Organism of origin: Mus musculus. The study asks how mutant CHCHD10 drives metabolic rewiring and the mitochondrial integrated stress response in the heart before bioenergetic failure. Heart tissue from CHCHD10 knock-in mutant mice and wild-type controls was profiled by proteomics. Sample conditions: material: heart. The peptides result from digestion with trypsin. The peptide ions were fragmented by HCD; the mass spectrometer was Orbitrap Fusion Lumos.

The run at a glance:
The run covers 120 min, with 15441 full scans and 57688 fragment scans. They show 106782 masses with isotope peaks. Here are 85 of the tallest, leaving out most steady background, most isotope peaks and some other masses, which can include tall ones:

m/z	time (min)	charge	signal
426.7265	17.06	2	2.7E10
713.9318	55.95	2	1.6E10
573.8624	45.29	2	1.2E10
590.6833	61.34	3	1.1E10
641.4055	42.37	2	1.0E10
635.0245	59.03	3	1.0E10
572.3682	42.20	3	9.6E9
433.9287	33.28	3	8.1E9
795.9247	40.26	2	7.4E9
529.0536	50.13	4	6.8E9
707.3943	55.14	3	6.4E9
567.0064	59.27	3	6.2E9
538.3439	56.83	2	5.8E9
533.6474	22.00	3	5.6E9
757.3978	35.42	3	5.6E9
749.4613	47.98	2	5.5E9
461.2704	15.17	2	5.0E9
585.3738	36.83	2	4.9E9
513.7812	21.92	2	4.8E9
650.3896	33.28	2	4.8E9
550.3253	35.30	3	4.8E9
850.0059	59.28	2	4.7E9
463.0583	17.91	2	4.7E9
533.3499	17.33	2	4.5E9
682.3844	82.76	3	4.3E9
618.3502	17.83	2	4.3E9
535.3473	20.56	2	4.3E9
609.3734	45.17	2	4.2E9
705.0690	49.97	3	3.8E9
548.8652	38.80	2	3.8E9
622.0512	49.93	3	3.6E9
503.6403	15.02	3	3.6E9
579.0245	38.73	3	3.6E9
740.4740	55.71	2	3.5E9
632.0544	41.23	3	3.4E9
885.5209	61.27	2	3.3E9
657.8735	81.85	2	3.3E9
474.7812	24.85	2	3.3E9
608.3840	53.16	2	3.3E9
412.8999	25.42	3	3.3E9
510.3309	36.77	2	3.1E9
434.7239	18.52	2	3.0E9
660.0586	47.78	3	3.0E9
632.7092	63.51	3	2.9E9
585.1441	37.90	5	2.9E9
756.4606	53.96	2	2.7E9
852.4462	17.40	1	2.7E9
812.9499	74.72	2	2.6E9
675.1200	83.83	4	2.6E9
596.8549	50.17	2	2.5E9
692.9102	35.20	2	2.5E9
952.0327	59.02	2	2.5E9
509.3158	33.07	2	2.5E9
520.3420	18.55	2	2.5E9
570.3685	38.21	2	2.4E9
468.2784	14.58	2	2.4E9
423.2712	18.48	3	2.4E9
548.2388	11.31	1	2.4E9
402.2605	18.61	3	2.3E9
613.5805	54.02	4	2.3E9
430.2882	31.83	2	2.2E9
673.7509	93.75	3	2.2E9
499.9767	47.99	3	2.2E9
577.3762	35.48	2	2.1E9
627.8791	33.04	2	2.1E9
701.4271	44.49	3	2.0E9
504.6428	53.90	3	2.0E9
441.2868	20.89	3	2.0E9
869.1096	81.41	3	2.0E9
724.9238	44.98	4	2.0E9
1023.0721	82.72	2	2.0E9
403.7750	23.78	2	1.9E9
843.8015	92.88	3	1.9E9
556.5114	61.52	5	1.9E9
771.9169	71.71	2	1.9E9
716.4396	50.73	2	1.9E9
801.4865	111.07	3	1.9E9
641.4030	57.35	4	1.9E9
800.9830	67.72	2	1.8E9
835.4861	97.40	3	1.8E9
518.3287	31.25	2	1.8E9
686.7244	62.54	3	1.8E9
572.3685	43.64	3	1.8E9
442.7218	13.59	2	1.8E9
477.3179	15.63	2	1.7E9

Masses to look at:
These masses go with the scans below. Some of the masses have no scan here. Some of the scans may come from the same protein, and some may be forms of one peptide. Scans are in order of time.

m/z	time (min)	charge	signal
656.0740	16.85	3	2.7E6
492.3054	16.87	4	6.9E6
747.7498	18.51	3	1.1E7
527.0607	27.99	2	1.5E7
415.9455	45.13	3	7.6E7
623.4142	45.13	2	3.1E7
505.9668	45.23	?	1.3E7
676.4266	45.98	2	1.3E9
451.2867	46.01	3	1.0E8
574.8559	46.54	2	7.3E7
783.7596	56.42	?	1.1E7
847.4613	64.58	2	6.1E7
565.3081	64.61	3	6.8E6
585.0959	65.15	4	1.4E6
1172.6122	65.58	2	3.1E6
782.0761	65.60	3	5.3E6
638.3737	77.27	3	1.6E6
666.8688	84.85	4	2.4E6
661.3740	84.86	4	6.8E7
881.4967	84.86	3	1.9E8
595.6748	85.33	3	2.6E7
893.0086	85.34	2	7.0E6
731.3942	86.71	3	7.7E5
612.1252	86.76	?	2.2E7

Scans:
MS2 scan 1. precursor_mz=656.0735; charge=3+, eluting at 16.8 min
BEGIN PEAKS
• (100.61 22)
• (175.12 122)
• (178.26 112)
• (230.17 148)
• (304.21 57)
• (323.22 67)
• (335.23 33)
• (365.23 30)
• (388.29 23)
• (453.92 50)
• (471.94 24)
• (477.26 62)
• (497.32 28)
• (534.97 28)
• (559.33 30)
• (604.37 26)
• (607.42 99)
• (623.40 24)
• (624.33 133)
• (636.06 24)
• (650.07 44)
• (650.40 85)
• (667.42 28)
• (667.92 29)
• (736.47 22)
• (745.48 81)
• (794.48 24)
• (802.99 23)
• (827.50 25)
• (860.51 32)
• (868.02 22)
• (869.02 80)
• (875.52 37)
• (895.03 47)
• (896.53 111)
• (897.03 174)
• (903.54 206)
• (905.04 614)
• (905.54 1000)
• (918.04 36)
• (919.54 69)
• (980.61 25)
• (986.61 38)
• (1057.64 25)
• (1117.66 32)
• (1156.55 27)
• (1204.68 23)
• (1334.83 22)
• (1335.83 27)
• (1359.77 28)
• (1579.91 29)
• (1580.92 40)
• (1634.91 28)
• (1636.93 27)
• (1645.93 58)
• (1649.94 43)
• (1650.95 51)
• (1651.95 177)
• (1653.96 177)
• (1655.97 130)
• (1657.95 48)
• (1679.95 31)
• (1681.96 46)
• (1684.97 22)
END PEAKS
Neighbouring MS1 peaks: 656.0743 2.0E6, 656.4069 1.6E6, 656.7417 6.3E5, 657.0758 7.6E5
Annotated peaks: 175.12 [y_1], 304.21 [y_2 2+], 477.26 [b_2], 497.32 [y_7 3+], 559.33 [b_5 2+], 607.42 [y_2], 650.07 [prec-H2O 3+], 650.40 [prec-NH3 3+], 736.47 [y_3], 745.48 [y_7 2+], 794.48 [y_8-NH3 2+], 802.99 [y_8 2+], 980.61 [b_4], 986.61 [y_5], 1057.64 [y_6], 1117.66 [b_5], 1359.77 [b_7]
Top hit: (tmtpro)-GDK(tmtpro)AHIEK(tmtpro)R
Match confidence: 99%

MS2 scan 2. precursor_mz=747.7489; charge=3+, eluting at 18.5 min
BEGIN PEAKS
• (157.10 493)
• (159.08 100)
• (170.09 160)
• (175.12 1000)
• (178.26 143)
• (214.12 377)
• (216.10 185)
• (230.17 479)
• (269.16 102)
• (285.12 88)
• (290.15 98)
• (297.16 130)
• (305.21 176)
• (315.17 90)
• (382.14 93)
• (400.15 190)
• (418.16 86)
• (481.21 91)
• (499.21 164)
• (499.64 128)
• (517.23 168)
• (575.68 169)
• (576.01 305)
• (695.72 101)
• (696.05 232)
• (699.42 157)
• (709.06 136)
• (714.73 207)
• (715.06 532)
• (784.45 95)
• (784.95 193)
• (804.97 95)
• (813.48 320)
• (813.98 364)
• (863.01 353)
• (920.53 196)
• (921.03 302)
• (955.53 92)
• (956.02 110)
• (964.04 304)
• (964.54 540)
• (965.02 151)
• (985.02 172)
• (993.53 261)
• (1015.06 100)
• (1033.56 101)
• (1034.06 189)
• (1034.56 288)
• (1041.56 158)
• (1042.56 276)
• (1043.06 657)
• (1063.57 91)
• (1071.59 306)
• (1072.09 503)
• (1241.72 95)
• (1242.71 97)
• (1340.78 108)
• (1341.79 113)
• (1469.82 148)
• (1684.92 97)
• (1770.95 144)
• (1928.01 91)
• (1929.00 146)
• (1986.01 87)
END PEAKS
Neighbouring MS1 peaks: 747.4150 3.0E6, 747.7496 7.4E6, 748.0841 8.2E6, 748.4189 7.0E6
Annotated peaks: 157.10 [b_2], 175.12 [y_1], 214.12 [b_3], 216.10 [internal GGT], 290.15 [y_2], 297.16 [b_4-H2O], 305.21 [tag ion], 315.17 [b_4], 499.21 [b_6-H2O], 517.23 [b_6], 695.72 [y_13 3+], 696.05 [y_13 3+ 13C], 699.42 [y_6 2+], 714.73 [y_14 3+], 813.48 [y_8 2+], 813.98 [y_8 2+ 13C], 863.01 [y_9 2+], 920.53 [y_10 2+], 921.03 [y_10 2+ 13C], 955.53 [y_11-NH3 2+], 964.04 [y_11 2+], 964.54 [y_11 2+ 13C], 1034.06 [b_14 2+], 1034.56 [y_13-NH3 2+], 1071.59 [y_14 2+], 1072.09 [y_14 2+ 13C]
Top hit: VGGTSDVEVNEK(tmtpro)K(tmtpro)DR
Match confidence: 99%

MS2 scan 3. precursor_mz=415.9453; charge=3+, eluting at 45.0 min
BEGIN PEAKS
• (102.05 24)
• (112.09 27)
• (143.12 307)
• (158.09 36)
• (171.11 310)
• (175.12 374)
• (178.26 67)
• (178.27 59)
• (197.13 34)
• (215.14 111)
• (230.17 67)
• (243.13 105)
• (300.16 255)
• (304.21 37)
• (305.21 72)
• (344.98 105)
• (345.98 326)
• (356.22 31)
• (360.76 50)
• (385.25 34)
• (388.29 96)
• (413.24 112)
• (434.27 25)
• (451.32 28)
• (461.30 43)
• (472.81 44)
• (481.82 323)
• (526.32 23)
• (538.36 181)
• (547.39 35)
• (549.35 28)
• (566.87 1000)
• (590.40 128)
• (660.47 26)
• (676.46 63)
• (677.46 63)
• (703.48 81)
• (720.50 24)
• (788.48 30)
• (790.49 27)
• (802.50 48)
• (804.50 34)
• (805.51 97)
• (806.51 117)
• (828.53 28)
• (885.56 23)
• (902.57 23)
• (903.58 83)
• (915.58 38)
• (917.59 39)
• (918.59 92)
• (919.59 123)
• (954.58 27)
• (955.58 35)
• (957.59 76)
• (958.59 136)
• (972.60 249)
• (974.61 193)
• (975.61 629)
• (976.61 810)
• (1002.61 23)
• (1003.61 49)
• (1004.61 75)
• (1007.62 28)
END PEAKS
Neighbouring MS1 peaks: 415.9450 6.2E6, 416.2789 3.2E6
Annotated peaks: 102.05 [Imm-E], 112.09 [Imm-R-NH3], 143.12 [a_2], 158.09 [y_1-NH3], 171.11 [b_2], 175.12 [y_1], 300.16 [internal GIE], 304.21 [y_2 2+], 305.21 [tag ion], 356.22 [internal IEI], 360.76 [y_3 2+], 385.25 [a_4], 413.24 [b_4], 472.81 [y_5-H2O 2+], 481.82 [y_5 2+], 526.32 [b_5], 538.36 [y_6 2+], 566.87 [y_7 2+], 590.40 [y_2-NH3], 703.48 [y_3-NH3], 720.50 [y_3]
Top hit: IGIEIIK(tmtpro)R
Match confidence: 99%

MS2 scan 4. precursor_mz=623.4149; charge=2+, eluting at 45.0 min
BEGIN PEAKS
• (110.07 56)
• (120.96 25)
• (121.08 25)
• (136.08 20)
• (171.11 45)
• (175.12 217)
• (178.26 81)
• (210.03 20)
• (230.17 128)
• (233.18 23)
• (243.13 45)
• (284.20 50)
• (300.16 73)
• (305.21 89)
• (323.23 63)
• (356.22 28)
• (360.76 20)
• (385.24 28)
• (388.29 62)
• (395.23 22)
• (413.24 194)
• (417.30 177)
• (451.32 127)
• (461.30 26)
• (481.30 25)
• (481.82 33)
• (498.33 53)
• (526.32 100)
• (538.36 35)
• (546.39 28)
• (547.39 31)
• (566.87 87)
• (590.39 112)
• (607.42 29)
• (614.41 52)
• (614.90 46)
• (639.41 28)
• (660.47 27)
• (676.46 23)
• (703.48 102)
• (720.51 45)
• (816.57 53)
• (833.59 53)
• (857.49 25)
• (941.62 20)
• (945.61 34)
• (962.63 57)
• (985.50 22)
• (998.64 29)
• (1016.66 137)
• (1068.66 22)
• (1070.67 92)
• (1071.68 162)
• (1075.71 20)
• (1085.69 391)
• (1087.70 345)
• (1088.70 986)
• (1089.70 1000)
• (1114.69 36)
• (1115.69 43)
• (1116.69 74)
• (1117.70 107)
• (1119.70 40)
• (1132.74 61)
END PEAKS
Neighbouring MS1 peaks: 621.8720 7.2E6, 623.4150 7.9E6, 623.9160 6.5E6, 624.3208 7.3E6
The same neutral mass as scan 3, in a different charge state and at about the same time. The peaks in common include that scan's b_2, b_4, b_5, y_1, y_3, y_5 2+, y_6 2+ and y_7 2+.
Annotated peaks: 171.11 [b_2], 175.12 [y_1], 284.20 [b_3], 300.16 [internal GIE], 305.21 [tag ion], 356.22 [internal IEI], 385.24 [a_4], 395.23 [b_4-H2O], 413.24 [b_4], 417.30 [y_4 2+], 481.82 [y_5 2+], 498.33 [a_5], 526.32 [b_5], 538.36 [y_6 2+], 566.87 [y_7 2+], 590.39 [y_2-NH3], 607.42 [y_2], 614.41 [prec-H2O 2+], 614.90 [prec-NH3 2+], 639.41 [b_6], 703.48 [y_3-NH3], 720.51 [y_3], 816.57 [y_4-NH3], 833.59 [y_4], 945.61 [y_5-NH3], 962.63 [y_5], 1075.71 [y_6], 1132.74 [y_7]
Top hit: IGIEIIK(tmtpro)R
Match confidence: 99%

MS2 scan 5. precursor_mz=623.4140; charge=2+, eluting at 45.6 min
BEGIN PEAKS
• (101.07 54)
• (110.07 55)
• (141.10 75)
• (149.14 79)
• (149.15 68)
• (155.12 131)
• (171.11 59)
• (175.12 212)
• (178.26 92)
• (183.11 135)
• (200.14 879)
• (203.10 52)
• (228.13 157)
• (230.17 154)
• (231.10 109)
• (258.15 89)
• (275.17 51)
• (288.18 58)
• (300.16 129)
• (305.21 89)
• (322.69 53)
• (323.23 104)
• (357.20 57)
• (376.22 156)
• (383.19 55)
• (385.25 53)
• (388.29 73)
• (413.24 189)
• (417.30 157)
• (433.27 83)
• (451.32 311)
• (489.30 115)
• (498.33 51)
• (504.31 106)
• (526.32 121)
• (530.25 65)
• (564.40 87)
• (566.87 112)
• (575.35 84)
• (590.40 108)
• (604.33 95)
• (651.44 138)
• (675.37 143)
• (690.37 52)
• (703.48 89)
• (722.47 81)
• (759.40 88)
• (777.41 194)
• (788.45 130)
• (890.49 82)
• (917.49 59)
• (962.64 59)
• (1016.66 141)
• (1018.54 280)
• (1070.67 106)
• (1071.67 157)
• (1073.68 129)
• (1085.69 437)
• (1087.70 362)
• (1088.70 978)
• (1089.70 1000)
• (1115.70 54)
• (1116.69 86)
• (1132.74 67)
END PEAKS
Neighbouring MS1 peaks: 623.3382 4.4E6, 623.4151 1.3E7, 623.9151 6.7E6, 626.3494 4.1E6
Same neutral mass as scan 3, at another charge. Shared peaks include scan 3's b_2, b_4, b_5, y_1 and y_7 2+.
Annotated peaks: 171.11 [b_2], 175.12 [y_1], 305.21 [tag ion], 385.25 [a_4], 413.24 [b_4], 417.30 [y_4 2+], 498.33 [a_5], 526.32 [b_5], 566.87 [y_7 2+], 590.40 [y_2-NH3], 703.48 [y_3-NH3], 962.64 [y_5], 1132.74 [y_7]
Top hit: IGIEIIK(tmtpro)R
Match confidence: 85%

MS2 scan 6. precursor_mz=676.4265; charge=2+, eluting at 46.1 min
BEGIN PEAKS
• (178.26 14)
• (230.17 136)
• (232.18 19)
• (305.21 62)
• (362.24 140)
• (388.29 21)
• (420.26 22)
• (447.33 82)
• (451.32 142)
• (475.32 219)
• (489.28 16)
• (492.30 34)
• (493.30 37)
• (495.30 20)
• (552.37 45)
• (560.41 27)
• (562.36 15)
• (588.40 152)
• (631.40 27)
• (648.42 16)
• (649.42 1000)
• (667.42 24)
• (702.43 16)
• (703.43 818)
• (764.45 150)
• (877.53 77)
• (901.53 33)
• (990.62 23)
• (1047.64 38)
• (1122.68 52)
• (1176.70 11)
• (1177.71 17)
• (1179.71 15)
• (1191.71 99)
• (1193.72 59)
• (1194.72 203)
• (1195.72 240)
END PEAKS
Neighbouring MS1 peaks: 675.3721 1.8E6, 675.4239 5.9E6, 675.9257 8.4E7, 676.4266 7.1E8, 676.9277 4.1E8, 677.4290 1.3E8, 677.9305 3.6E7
Annotated peaks: 305.21 [tag ion], 362.24 [b_1], 447.33 [a_2], 451.32 [y_1], 475.32 [b_2], 552.37 [y_2], 560.41 [a_3], 588.40 [b_3], 649.42 [y_3], 667.42 [prec-H2O 2+], 703.43 [b_4], 764.45 [y_4], 877.53 [y_5], 901.53 [b_6], 990.62 [y_6]
Top hit: (tmtpro)-GIIDPTK(tmtpro)
Match confidence: 98%

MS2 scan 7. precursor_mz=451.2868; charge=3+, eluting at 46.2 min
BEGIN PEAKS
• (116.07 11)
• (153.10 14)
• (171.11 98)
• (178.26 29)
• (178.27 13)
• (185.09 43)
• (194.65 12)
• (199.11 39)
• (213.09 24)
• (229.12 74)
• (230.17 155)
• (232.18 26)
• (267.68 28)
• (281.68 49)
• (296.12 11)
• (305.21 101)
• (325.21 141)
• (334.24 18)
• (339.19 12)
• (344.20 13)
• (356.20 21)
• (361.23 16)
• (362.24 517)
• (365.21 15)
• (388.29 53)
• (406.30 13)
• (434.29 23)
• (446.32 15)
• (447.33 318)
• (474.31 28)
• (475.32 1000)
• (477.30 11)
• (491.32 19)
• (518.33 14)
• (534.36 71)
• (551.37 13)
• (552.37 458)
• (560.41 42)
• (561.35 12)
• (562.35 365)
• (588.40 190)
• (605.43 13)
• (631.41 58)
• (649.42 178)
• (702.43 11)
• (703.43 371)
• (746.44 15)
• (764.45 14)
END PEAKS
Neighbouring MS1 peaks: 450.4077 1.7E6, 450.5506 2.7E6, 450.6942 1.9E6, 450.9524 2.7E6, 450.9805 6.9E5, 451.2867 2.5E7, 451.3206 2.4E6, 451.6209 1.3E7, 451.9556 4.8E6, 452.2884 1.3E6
Same neutral mass as scan 6, at another charge and at about the same time. Recurring here: scan 6's b_1, b_2, b_3, b_4, y_2, y_3 and y_4.
Annotated peaks: 171.11 [internal PT-CO], 185.09 [internal DP-CO], 199.11 [internal PT], 213.09 [internal DP], 229.12 [internal ID], 267.68 [y_2-H2O 2+], 305.21 [tag ion], 325.21 [y_3 2+], 334.24 [a_1], 362.24 [b_1], 434.29 [y_1-NH3], 447.33 [a_2], 475.32 [b_2], 534.36 [y_2-H2O], 552.37 [y_2], 560.41 [a_3], 588.40 [b_3], 631.41 [y_3-H2O], 649.42 [y_3], 703.43 [b_4], 746.44 [y_4-H2O], 764.45 [y_4]
Top hit: (tmtpro)-GIIDPTK(tmtpro)
Match confidence: 95%

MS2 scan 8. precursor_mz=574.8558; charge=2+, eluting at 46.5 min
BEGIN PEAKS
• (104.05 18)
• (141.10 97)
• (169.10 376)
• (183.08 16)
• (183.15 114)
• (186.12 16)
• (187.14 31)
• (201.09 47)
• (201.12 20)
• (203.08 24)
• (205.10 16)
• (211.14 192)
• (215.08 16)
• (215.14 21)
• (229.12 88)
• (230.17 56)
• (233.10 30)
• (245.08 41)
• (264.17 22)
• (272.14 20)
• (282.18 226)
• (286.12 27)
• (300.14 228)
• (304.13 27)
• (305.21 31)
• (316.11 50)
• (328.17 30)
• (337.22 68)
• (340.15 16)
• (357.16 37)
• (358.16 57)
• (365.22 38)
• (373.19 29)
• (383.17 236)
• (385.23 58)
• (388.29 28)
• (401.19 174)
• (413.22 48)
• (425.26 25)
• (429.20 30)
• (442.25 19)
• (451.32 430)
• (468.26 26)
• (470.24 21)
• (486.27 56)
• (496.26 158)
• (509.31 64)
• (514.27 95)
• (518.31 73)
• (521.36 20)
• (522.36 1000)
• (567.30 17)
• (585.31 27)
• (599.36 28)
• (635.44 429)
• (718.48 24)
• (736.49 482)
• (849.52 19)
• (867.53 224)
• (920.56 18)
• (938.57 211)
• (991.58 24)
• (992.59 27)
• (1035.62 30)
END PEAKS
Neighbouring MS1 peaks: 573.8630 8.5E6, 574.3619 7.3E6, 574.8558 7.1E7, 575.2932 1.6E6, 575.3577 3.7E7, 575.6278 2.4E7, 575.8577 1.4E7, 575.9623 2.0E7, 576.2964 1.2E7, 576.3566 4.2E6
Annotated peaks: 104.05 [Imm-M], 141.10 [internal PA-CO], 169.10 [internal PA], 183.15 [a_2], 187.14 [internal TI-CO], 203.08 [internal AM], 205.10 [internal MT-CO], 211.14 [b_2], 215.08 [internal MT-H2O], 215.14 [internal TI], 233.10 [internal MT], 264.17 [b_3-H2O], 282.18 [b_3], 286.12 [internal AMT-H2O], 300.14 [internal PAM], 304.13 [internal AMT], 305.21 [tag ion], 385.23 [a_4], 401.19 [internal PAMT], 413.22 [b_4], 425.26 [y_5-H2O 2+], 451.32 [y_1], 486.27 [a_5], 496.26 [b_5-H2O], 509.31 [y_7-H2O 2+], 514.27 [b_5], 518.31 [y_7 2+], 522.36 [y_2], 585.31 [internal PAMTIA], 635.44 [y_3], 718.48 [y_4-H2O], 736.49 [y_4], 849.52 [y_5-H2O], 867.53 [y_5], 920.56 [y_6-H2O], 938.57 [y_6], 1035.62 [y_7]
Top hit: IPAMTIAK(tmtpro)
Match confidence: 99%

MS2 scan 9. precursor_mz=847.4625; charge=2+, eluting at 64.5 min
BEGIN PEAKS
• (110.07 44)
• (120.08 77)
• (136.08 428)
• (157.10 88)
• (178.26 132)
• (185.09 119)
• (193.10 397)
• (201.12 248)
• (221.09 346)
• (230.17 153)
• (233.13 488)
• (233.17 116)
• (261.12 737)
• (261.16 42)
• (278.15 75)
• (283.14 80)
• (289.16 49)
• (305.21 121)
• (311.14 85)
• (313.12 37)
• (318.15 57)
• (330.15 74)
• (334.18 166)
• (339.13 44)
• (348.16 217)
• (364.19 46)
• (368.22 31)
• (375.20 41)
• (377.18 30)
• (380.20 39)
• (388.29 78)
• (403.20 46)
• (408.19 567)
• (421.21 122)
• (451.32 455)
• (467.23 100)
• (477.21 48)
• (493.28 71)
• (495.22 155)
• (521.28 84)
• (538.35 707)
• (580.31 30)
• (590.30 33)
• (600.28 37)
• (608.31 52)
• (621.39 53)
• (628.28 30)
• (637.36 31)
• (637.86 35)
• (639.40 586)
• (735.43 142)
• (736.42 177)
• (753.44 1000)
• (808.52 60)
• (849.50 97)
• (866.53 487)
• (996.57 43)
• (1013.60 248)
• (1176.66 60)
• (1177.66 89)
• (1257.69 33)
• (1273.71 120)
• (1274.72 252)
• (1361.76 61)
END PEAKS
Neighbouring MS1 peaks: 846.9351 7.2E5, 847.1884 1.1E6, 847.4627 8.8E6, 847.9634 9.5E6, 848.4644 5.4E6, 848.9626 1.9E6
Annotated peaks: 120.08 [Imm-F], 136.08 [Imm-Y], 157.10 [internal SP-CO], 185.09 [internal SP], 193.10 [a_2], 201.12 [internal IS], 221.09 [b_2], 233.13 [internal PY-CO], 233.17 [internal FI-CO], 261.12 [internal PY], 261.16 [internal FI], 283.14 [internal YF-CO], 305.21 [tag ion], 311.14 [internal YF], 330.15 [internal SPY-H2O], 334.18 [b_3], 348.16 [internal SPY], 364.19 [internal YIS], 375.20 [internal FIN], 403.20 [b_4-H2O], 408.19 [internal PYF], 421.21 [b_4], 451.32 [y_1], 495.22 [internal SPYF], 521.28 [internal PYFI], 538.35 [y_2], 580.31 [y_7-NH3 2+], 621.39 [y_3-H2O], 637.36 [y_8 2+], 637.86 [y_8 2+ 13C], 639.40 [y_3], 735.43 [y_4-H2O], 736.42 [y_4-NH3], 753.44 [y_4], 849.50 [y_5-NH3], 866.53 [y_5], 996.57 [y_6-NH3], 1013.60 [y_6], 1176.66 [y_7], 1273.71 [y_8]
Top hit: GYISPYFINTSK(tmtpro)
Match confidence: 99%

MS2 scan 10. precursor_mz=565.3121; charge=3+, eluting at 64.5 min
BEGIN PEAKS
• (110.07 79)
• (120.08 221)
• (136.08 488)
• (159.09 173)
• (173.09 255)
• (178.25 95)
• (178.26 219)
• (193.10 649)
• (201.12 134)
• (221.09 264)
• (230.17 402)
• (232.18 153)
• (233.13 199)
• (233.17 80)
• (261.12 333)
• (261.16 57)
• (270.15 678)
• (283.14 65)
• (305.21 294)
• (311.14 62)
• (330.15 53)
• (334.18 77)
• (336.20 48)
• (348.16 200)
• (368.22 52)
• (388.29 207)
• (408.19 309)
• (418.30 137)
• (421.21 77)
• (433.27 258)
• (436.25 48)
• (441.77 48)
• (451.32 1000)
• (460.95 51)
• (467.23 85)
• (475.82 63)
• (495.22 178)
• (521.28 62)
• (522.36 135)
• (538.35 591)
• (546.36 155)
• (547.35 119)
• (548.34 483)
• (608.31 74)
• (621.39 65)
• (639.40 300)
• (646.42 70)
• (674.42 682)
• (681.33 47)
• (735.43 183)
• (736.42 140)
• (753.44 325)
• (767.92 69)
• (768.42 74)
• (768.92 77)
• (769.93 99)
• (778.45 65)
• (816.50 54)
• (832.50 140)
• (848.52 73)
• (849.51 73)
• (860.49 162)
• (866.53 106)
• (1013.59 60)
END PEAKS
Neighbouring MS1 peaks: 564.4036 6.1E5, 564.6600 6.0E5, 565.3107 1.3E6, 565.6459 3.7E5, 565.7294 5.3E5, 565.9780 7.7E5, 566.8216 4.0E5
The same neutral mass as scan 9, in a different charge state and at about the same time. Recurring here: that scan's b_3, b_4, y_1, y_2, y_3, y_4, y_5 and y_6.
Annotated peaks: 120.08 [Imm-F], 136.08 [Imm-Y], 193.10 [a_2], 221.09 [b_2], 305.21 [tag ion], 330.15 [internal SPY-H2O], 334.18 [b_3], 348.16 [internal SPY], 368.22 [y_4-H2O 2+], 408.19 [internal PYF], 421.21 [b_4], 451.32 [y_1], 495.22 [internal SPYF], 521.28 [internal PYFI], 538.35 [y_2], 621.39 [y_3-H2O], 639.40 [y_3], 681.33 [b_6], 735.43 [y_4-H2O], 736.42 [y_4-NH3], 753.44 [y_4], 848.52 [y_5-H2O], 849.51 [y_5-NH3], 866.53 [y_5], 1013.59 [y_6]
Top hit: GYISPYFINTSK(tmtpro)
Match confidence: 99%

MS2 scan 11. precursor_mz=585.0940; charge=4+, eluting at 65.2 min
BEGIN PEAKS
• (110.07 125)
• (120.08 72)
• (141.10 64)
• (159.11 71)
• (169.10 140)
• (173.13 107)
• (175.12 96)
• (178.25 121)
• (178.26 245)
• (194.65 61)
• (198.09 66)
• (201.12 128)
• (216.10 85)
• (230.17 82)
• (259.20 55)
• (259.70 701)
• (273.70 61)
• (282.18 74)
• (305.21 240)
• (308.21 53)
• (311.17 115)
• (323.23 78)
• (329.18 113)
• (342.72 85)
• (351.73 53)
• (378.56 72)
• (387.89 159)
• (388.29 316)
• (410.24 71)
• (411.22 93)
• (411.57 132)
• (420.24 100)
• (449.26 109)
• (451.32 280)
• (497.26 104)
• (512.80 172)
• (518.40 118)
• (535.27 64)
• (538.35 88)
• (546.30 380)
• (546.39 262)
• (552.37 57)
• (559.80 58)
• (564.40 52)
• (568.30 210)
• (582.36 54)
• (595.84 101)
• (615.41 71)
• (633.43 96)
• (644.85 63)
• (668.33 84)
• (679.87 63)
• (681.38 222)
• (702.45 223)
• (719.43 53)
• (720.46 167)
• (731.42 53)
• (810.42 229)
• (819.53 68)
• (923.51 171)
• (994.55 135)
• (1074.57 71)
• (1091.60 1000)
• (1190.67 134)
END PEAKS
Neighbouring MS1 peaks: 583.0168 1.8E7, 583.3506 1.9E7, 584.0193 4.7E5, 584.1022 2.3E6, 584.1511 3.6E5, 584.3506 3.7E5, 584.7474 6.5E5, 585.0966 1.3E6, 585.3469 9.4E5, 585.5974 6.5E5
Annotated peaks: 110.07 [Imm-H], 141.10 [internal PA-CO], 169.10 [internal PA], 173.13 [internal IS-CO], 175.12 [y_1], 198.09 [internal QS-H2O], 201.12 [internal IS], 216.10 [internal QS], 273.70 [b_2 2+], 282.18 [internal PAL], 305.21 [tag ion], 308.21 [b_3-H2O 2+], 311.17 [internal QSI-H2O], 329.18 [internal QSI], 351.73 [b_4-H2O 2+], 411.22 [internal PALE], 497.26 [y_4], 518.40 [a_2], 546.30 [y_10 2+], 546.39 [b_2], 568.30 [y_5], 595.84 [y_11 2+], 615.41 [b_3-H2O], 633.43 [b_3], 681.38 [y_6], 702.45 [b_4-H2O], 720.46 [b_4], 810.42 [y_7], 819.53 [b_5], 923.51 [y_8], 994.55 [y_9], 1074.57 [y_10-NH3], 1091.60 [y_10], 1190.67 [y_11]
Top hit: K(tmtpro)ISSVQSIVPALEIANAHR
Match confidence: 98%

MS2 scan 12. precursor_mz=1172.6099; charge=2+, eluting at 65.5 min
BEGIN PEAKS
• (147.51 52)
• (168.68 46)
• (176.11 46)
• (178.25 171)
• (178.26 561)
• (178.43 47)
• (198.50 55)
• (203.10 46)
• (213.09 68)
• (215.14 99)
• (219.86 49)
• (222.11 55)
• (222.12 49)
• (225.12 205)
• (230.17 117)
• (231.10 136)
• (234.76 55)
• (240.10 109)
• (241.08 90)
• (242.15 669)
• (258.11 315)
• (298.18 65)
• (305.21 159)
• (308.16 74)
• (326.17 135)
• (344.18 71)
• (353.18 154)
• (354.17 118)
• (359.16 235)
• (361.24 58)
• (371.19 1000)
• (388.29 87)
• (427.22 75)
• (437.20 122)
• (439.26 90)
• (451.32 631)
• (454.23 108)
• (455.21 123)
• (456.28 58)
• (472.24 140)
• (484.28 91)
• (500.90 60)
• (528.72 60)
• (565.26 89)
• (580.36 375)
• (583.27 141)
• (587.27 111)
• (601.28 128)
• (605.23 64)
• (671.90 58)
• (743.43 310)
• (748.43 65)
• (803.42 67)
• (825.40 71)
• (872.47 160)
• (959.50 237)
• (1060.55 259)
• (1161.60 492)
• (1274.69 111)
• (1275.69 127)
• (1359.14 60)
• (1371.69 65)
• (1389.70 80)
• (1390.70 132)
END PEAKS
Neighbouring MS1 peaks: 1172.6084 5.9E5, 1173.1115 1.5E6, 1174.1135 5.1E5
Annotated peaks: 203.10 [internal TT], 213.09 [internal TE-H2O], 215.14 [internal IT], 225.12 [b_2-NH3], 231.10 [internal TE], 240.10 [internal QE-H2O], 242.15 [b_2], 258.11 [internal QE], 305.21 [tag ion], 326.17 [internal EIT-H2O], 344.18 [internal EIT], 353.18 [b_3-H2O], 354.17 [b_3-NH3], 359.16 [internal TEQ], 371.19 [b_3], 451.32 [y_1], 456.28 [a_4], 472.24 [internal QEIT], 484.28 [b_4], 580.36 [y_2], 743.43 [y_3], 825.40 [b_7-NH3], 872.47 [y_4], 959.50 [y_5], 1060.55 [y_6], 1161.60 [y_7], 1274.69 [y_8], 1275.69 [y_8 13C], 1371.69 [y_9-H2O], 1389.70 [y_9], 1390.70 [y_9 13C]
Top hit: IQEITEQLDITTSEYEK(tmtpro)
Match confidence: 99%

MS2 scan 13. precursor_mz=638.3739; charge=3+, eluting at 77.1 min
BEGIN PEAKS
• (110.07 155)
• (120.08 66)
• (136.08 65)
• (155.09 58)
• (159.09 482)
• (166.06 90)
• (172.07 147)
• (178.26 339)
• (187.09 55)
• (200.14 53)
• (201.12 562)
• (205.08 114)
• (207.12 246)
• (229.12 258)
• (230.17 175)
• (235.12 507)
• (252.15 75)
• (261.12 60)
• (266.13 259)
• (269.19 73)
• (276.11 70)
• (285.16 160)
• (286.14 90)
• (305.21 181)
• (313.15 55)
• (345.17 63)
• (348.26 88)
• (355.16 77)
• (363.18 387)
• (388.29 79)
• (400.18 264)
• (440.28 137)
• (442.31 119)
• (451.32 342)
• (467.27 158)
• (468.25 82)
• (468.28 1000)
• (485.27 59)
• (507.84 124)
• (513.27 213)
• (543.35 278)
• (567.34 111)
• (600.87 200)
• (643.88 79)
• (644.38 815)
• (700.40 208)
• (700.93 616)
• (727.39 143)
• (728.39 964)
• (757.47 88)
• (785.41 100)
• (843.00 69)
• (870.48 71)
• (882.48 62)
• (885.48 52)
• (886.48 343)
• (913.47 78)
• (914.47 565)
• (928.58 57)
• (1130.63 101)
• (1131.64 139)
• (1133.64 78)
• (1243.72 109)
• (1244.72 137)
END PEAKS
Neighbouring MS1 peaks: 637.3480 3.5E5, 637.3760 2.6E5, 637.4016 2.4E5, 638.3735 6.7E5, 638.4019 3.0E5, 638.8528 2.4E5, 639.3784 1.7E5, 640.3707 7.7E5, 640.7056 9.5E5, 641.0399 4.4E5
Annotated peaks: 201.12 [a_2], 229.12 [b_2], 285.16 [internal IGN], 286.14 [b_3], 305.21 [tag ion], 400.18 [b_4], 442.31 [y_2 2+], 451.32 [y_1], 485.27 [a_5], 507.84 [y_3 2+], 513.27 [b_5], 543.35 [y_4 2+], 600.87 [y_5 2+], 644.38 [y_6 2+], 700.93 [y_7 2+], 757.47 [y_8 2+], 843.00 [y_10 2+]
Top hit: DIGNIISDAMK(tmtpro)K(tmtpro)
Match confidence: 99%

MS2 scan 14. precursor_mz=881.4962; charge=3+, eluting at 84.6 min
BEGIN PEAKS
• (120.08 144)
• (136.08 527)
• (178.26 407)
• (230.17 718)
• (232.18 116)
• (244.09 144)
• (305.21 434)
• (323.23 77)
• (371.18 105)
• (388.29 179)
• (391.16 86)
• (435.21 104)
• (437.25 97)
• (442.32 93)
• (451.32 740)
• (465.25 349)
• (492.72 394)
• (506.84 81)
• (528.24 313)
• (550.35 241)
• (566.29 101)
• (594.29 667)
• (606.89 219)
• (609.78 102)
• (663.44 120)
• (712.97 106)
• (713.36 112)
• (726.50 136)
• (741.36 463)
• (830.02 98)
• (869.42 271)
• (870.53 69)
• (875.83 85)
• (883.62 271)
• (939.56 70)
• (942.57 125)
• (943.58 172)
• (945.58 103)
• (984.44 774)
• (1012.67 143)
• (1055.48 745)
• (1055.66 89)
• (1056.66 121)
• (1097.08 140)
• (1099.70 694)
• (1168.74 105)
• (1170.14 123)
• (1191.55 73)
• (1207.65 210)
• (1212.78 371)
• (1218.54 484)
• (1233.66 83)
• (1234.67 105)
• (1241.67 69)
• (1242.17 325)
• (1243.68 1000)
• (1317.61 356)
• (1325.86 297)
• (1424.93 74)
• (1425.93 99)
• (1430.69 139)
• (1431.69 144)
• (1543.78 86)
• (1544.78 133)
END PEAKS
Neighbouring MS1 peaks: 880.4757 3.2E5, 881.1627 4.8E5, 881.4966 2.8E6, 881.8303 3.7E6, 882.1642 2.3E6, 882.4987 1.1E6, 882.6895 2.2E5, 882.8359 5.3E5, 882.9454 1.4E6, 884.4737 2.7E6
Annotated peaks: 120.08 [Imm-F], 136.08 [Imm-Y], 244.09 [internal QD], 305.21 [tag ion], 391.16 [internal FQD], 437.25 [a_1], 442.32 [y_2 2+], 451.32 [y_1], 465.25 [b_1], 506.84 [y_3 2+], 550.35 [y_4 2+], 566.29 [a_2], 594.29 [b_2], 606.89 [y_5 2+], 663.44 [y_6 2+], 712.97 [y_7 2+], 713.36 [a_3], 741.36 [b_3], 830.02 [y_9 2+], 869.42 [b_4], 875.83 [prec-NH3 3+], 883.62 [y_2], 984.44 [b_5], 1012.67 [y_3], 1055.48 [b_6], 1099.70 [y_4], 1212.78 [y_5], 1218.54 [b_7], 1317.61 [b_8], 1325.86 [y_6], 1424.93 [y_7], 1425.93 [y_7 13C], 1430.69 [b_9], 1431.69 [b_9 13C], 1543.78 [b_10], 1544.78 [b_10 13C]
Top hit: (tmtpro)-C(cam)EFQDAYVLLSEK(tmtpro)K(tmtpro)
Match confidence: 99%

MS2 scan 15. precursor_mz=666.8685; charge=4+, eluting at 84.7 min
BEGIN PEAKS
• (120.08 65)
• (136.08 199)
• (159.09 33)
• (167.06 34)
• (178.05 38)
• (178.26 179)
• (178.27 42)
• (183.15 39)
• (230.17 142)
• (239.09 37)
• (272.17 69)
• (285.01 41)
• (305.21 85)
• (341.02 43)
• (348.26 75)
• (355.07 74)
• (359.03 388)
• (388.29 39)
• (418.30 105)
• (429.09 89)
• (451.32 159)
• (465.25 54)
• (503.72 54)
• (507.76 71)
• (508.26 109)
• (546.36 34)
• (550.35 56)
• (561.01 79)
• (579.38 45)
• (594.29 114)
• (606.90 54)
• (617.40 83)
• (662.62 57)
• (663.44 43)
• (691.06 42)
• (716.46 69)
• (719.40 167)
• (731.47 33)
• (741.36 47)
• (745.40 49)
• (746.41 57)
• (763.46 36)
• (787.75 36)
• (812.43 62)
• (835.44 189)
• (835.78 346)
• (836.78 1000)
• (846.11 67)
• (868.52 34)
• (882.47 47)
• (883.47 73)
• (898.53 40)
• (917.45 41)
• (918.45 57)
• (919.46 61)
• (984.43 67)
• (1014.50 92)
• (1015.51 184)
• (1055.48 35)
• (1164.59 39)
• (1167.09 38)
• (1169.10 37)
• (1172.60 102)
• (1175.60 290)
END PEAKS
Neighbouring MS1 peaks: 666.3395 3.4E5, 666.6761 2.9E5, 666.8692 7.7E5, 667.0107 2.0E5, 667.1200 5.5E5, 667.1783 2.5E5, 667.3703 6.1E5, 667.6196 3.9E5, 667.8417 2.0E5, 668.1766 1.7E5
Annotated peaks: no ion series assigned
Top hit: none found

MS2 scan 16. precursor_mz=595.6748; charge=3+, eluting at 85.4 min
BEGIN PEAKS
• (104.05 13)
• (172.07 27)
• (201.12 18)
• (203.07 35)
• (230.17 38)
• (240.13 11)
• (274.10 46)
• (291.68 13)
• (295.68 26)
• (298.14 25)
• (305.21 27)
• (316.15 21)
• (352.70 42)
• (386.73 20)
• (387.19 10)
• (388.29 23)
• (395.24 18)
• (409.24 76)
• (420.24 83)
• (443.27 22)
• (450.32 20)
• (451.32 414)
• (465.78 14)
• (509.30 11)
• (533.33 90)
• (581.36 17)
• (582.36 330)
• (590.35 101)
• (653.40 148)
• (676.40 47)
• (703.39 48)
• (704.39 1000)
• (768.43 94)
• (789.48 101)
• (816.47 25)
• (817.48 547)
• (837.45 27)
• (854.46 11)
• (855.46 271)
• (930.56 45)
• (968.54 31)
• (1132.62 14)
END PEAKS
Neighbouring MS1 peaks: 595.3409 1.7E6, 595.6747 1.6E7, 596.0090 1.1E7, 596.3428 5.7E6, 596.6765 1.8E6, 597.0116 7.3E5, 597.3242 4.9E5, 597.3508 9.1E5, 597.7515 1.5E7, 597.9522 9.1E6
Annotated peaks: 104.05 [Imm-M], 172.07 [internal GN], 201.12 [internal IS], 203.07 [internal SD], 274.10 [internal SDA], 291.68 [y_2 2+], 298.14 [internal ISD-H2O], 305.21 [tag ion], 316.15 [internal ISD], 387.19 [internal ISDA], 420.24 [b_1], 451.32 [y_1], 533.33 [b_2], 582.36 [y_2], 590.35 [b_3], 653.40 [y_3], 676.40 [a_4], 704.39 [b_4], 768.43 [y_4], 789.48 [a_5], 817.48 [b_5], 837.45 [y_5-H2O], 855.46 [y_5], 930.56 [b_6], 968.54 [y_6], 1132.62 [b_8]
Top hit: (tmtpro)-DIGNIISDAMK(tmtpro)
Match confidence: 99%

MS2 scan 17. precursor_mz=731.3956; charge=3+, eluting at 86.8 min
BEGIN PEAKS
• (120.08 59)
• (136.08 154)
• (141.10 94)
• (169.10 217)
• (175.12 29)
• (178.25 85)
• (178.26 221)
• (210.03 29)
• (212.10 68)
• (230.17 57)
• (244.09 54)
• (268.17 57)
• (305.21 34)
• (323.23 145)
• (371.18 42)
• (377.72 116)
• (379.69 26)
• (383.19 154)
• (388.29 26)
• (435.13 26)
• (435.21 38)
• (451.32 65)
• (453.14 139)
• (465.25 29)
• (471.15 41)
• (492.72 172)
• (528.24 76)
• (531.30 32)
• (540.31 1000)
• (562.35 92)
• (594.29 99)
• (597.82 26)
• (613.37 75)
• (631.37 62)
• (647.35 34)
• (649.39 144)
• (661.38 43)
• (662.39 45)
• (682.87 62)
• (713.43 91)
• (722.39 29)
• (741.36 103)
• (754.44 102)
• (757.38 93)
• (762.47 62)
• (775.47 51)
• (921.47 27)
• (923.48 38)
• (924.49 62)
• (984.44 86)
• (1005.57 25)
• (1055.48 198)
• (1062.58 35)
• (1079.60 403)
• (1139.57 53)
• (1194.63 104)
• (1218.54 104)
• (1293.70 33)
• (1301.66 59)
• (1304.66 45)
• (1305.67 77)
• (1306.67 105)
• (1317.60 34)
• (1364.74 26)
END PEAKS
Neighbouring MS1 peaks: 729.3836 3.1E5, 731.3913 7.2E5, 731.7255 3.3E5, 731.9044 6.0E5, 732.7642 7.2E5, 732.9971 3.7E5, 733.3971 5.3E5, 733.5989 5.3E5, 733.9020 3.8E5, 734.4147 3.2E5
Relative to scan 14, this peptide measures about 450.30 Da lighter. The peaks in common include scan 14's b_1, b_2, b_3, b_5, b_6, b_7 and y_1. Shifted by that mass: that scan's y_3 to 562.35 (y_2 here), y_4 to 649.39 (y_3 here), y_5 to 762.47 (y_4 here).
Annotated peaks: 120.08 [Imm-F], 136.08 [Imm-Y], 305.21 [tag ion], 451.32 [y_1], 465.25 [b_1], 562.35 [y_2], 594.29 [b_2], 631.37 [y_3-H2O], 649.39 [y_3], 741.36 [b_3], 762.47 [y_4], 984.44 [b_5], 1055.48 [b_6], 1218.54 [b_7]
Top hit: (tmtpro)-C(cam)EFQDAYVLLSE(-h2o)K(tmtpro)
Match confidence: 75%
Could also be: (tmtpro)-C(cam)EFQDAYVLLS(-h2o)EK(tmtpro) [15%]

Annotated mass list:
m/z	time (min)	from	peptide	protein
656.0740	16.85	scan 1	(tmtpro)-GDK(tmtpro)AHIEK(tmtpro)R	Hspd1
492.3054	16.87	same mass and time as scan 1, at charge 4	(tmtpro)-GDK(tmtpro)AHIEK(tmtpro)R	Hspd1
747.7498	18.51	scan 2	VGGTSDVEVNEK(tmtpro)K(tmtpro)DR	Hspd1
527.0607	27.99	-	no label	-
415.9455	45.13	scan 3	IGIEIIK(tmtpro)R	Hspd1
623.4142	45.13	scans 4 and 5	IGIEIIK(tmtpro)R	Hspd1
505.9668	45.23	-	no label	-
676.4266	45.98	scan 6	(tmtpro)-GIIDPTK(tmtpro)	Hspd1 (or a close relative)
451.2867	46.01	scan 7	(tmtpro)-GIIDPTK(tmtpro)	Hspd1 (or a close relative)
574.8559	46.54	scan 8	IPAMTIAK(tmtpro)	Hspd1
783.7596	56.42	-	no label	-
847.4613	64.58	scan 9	GYISPYFINTSK(tmtpro)	Hspd1
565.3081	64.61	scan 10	GYISPYFINTSK(tmtpro)	Hspd1
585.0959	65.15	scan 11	K(tmtpro)ISSVQSIVPALEIANAHR	Hspd1
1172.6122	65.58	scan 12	IQEITEQLDITTSEYEK(tmtpro)	Hspd1
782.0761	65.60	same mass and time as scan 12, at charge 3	IQEITEQLDITTSEYEK(tmtpro)	Hspd1
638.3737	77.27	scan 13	DIGNIISDAMK(tmtpro)K(tmtpro)	Hspd1
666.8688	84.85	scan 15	no label	-
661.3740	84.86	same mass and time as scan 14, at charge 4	(tmtpro)-C(cam)EFQDAYVLLSEK(tmtpro)K(tmtpro)	Hspd1
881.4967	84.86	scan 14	(tmtpro)-C(cam)EFQDAYVLLSEK(tmtpro)K(tmtpro)	Hspd1
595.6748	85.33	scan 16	(tmtpro)-DIGNIISDAMK(tmtpro)	Hspd1
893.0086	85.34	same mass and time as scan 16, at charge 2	(tmtpro)-DIGNIISDAMK(tmtpro)	Hspd1
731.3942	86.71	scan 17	(tmtpro)-C(cam)EFQDAYVLLSE(-h2o)K(tmtpro) (site uncertain)	Hspd1
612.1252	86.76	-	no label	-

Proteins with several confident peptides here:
- Scans 1, 2, 3, 4, 5, 6, 7, 8, 9, 10, 11, 12, 13, 14, 16 and 17: 12 peptides of 60 kDa heat shock protein, mitochondrial (Hspd1, P63038). These scans cover residues 181-192, 222-233, 237-268, 362-387, 406-420, 463-470, 474-481 and 517-523 of its 573 residues. 1 of the peptides could also come from a close relative.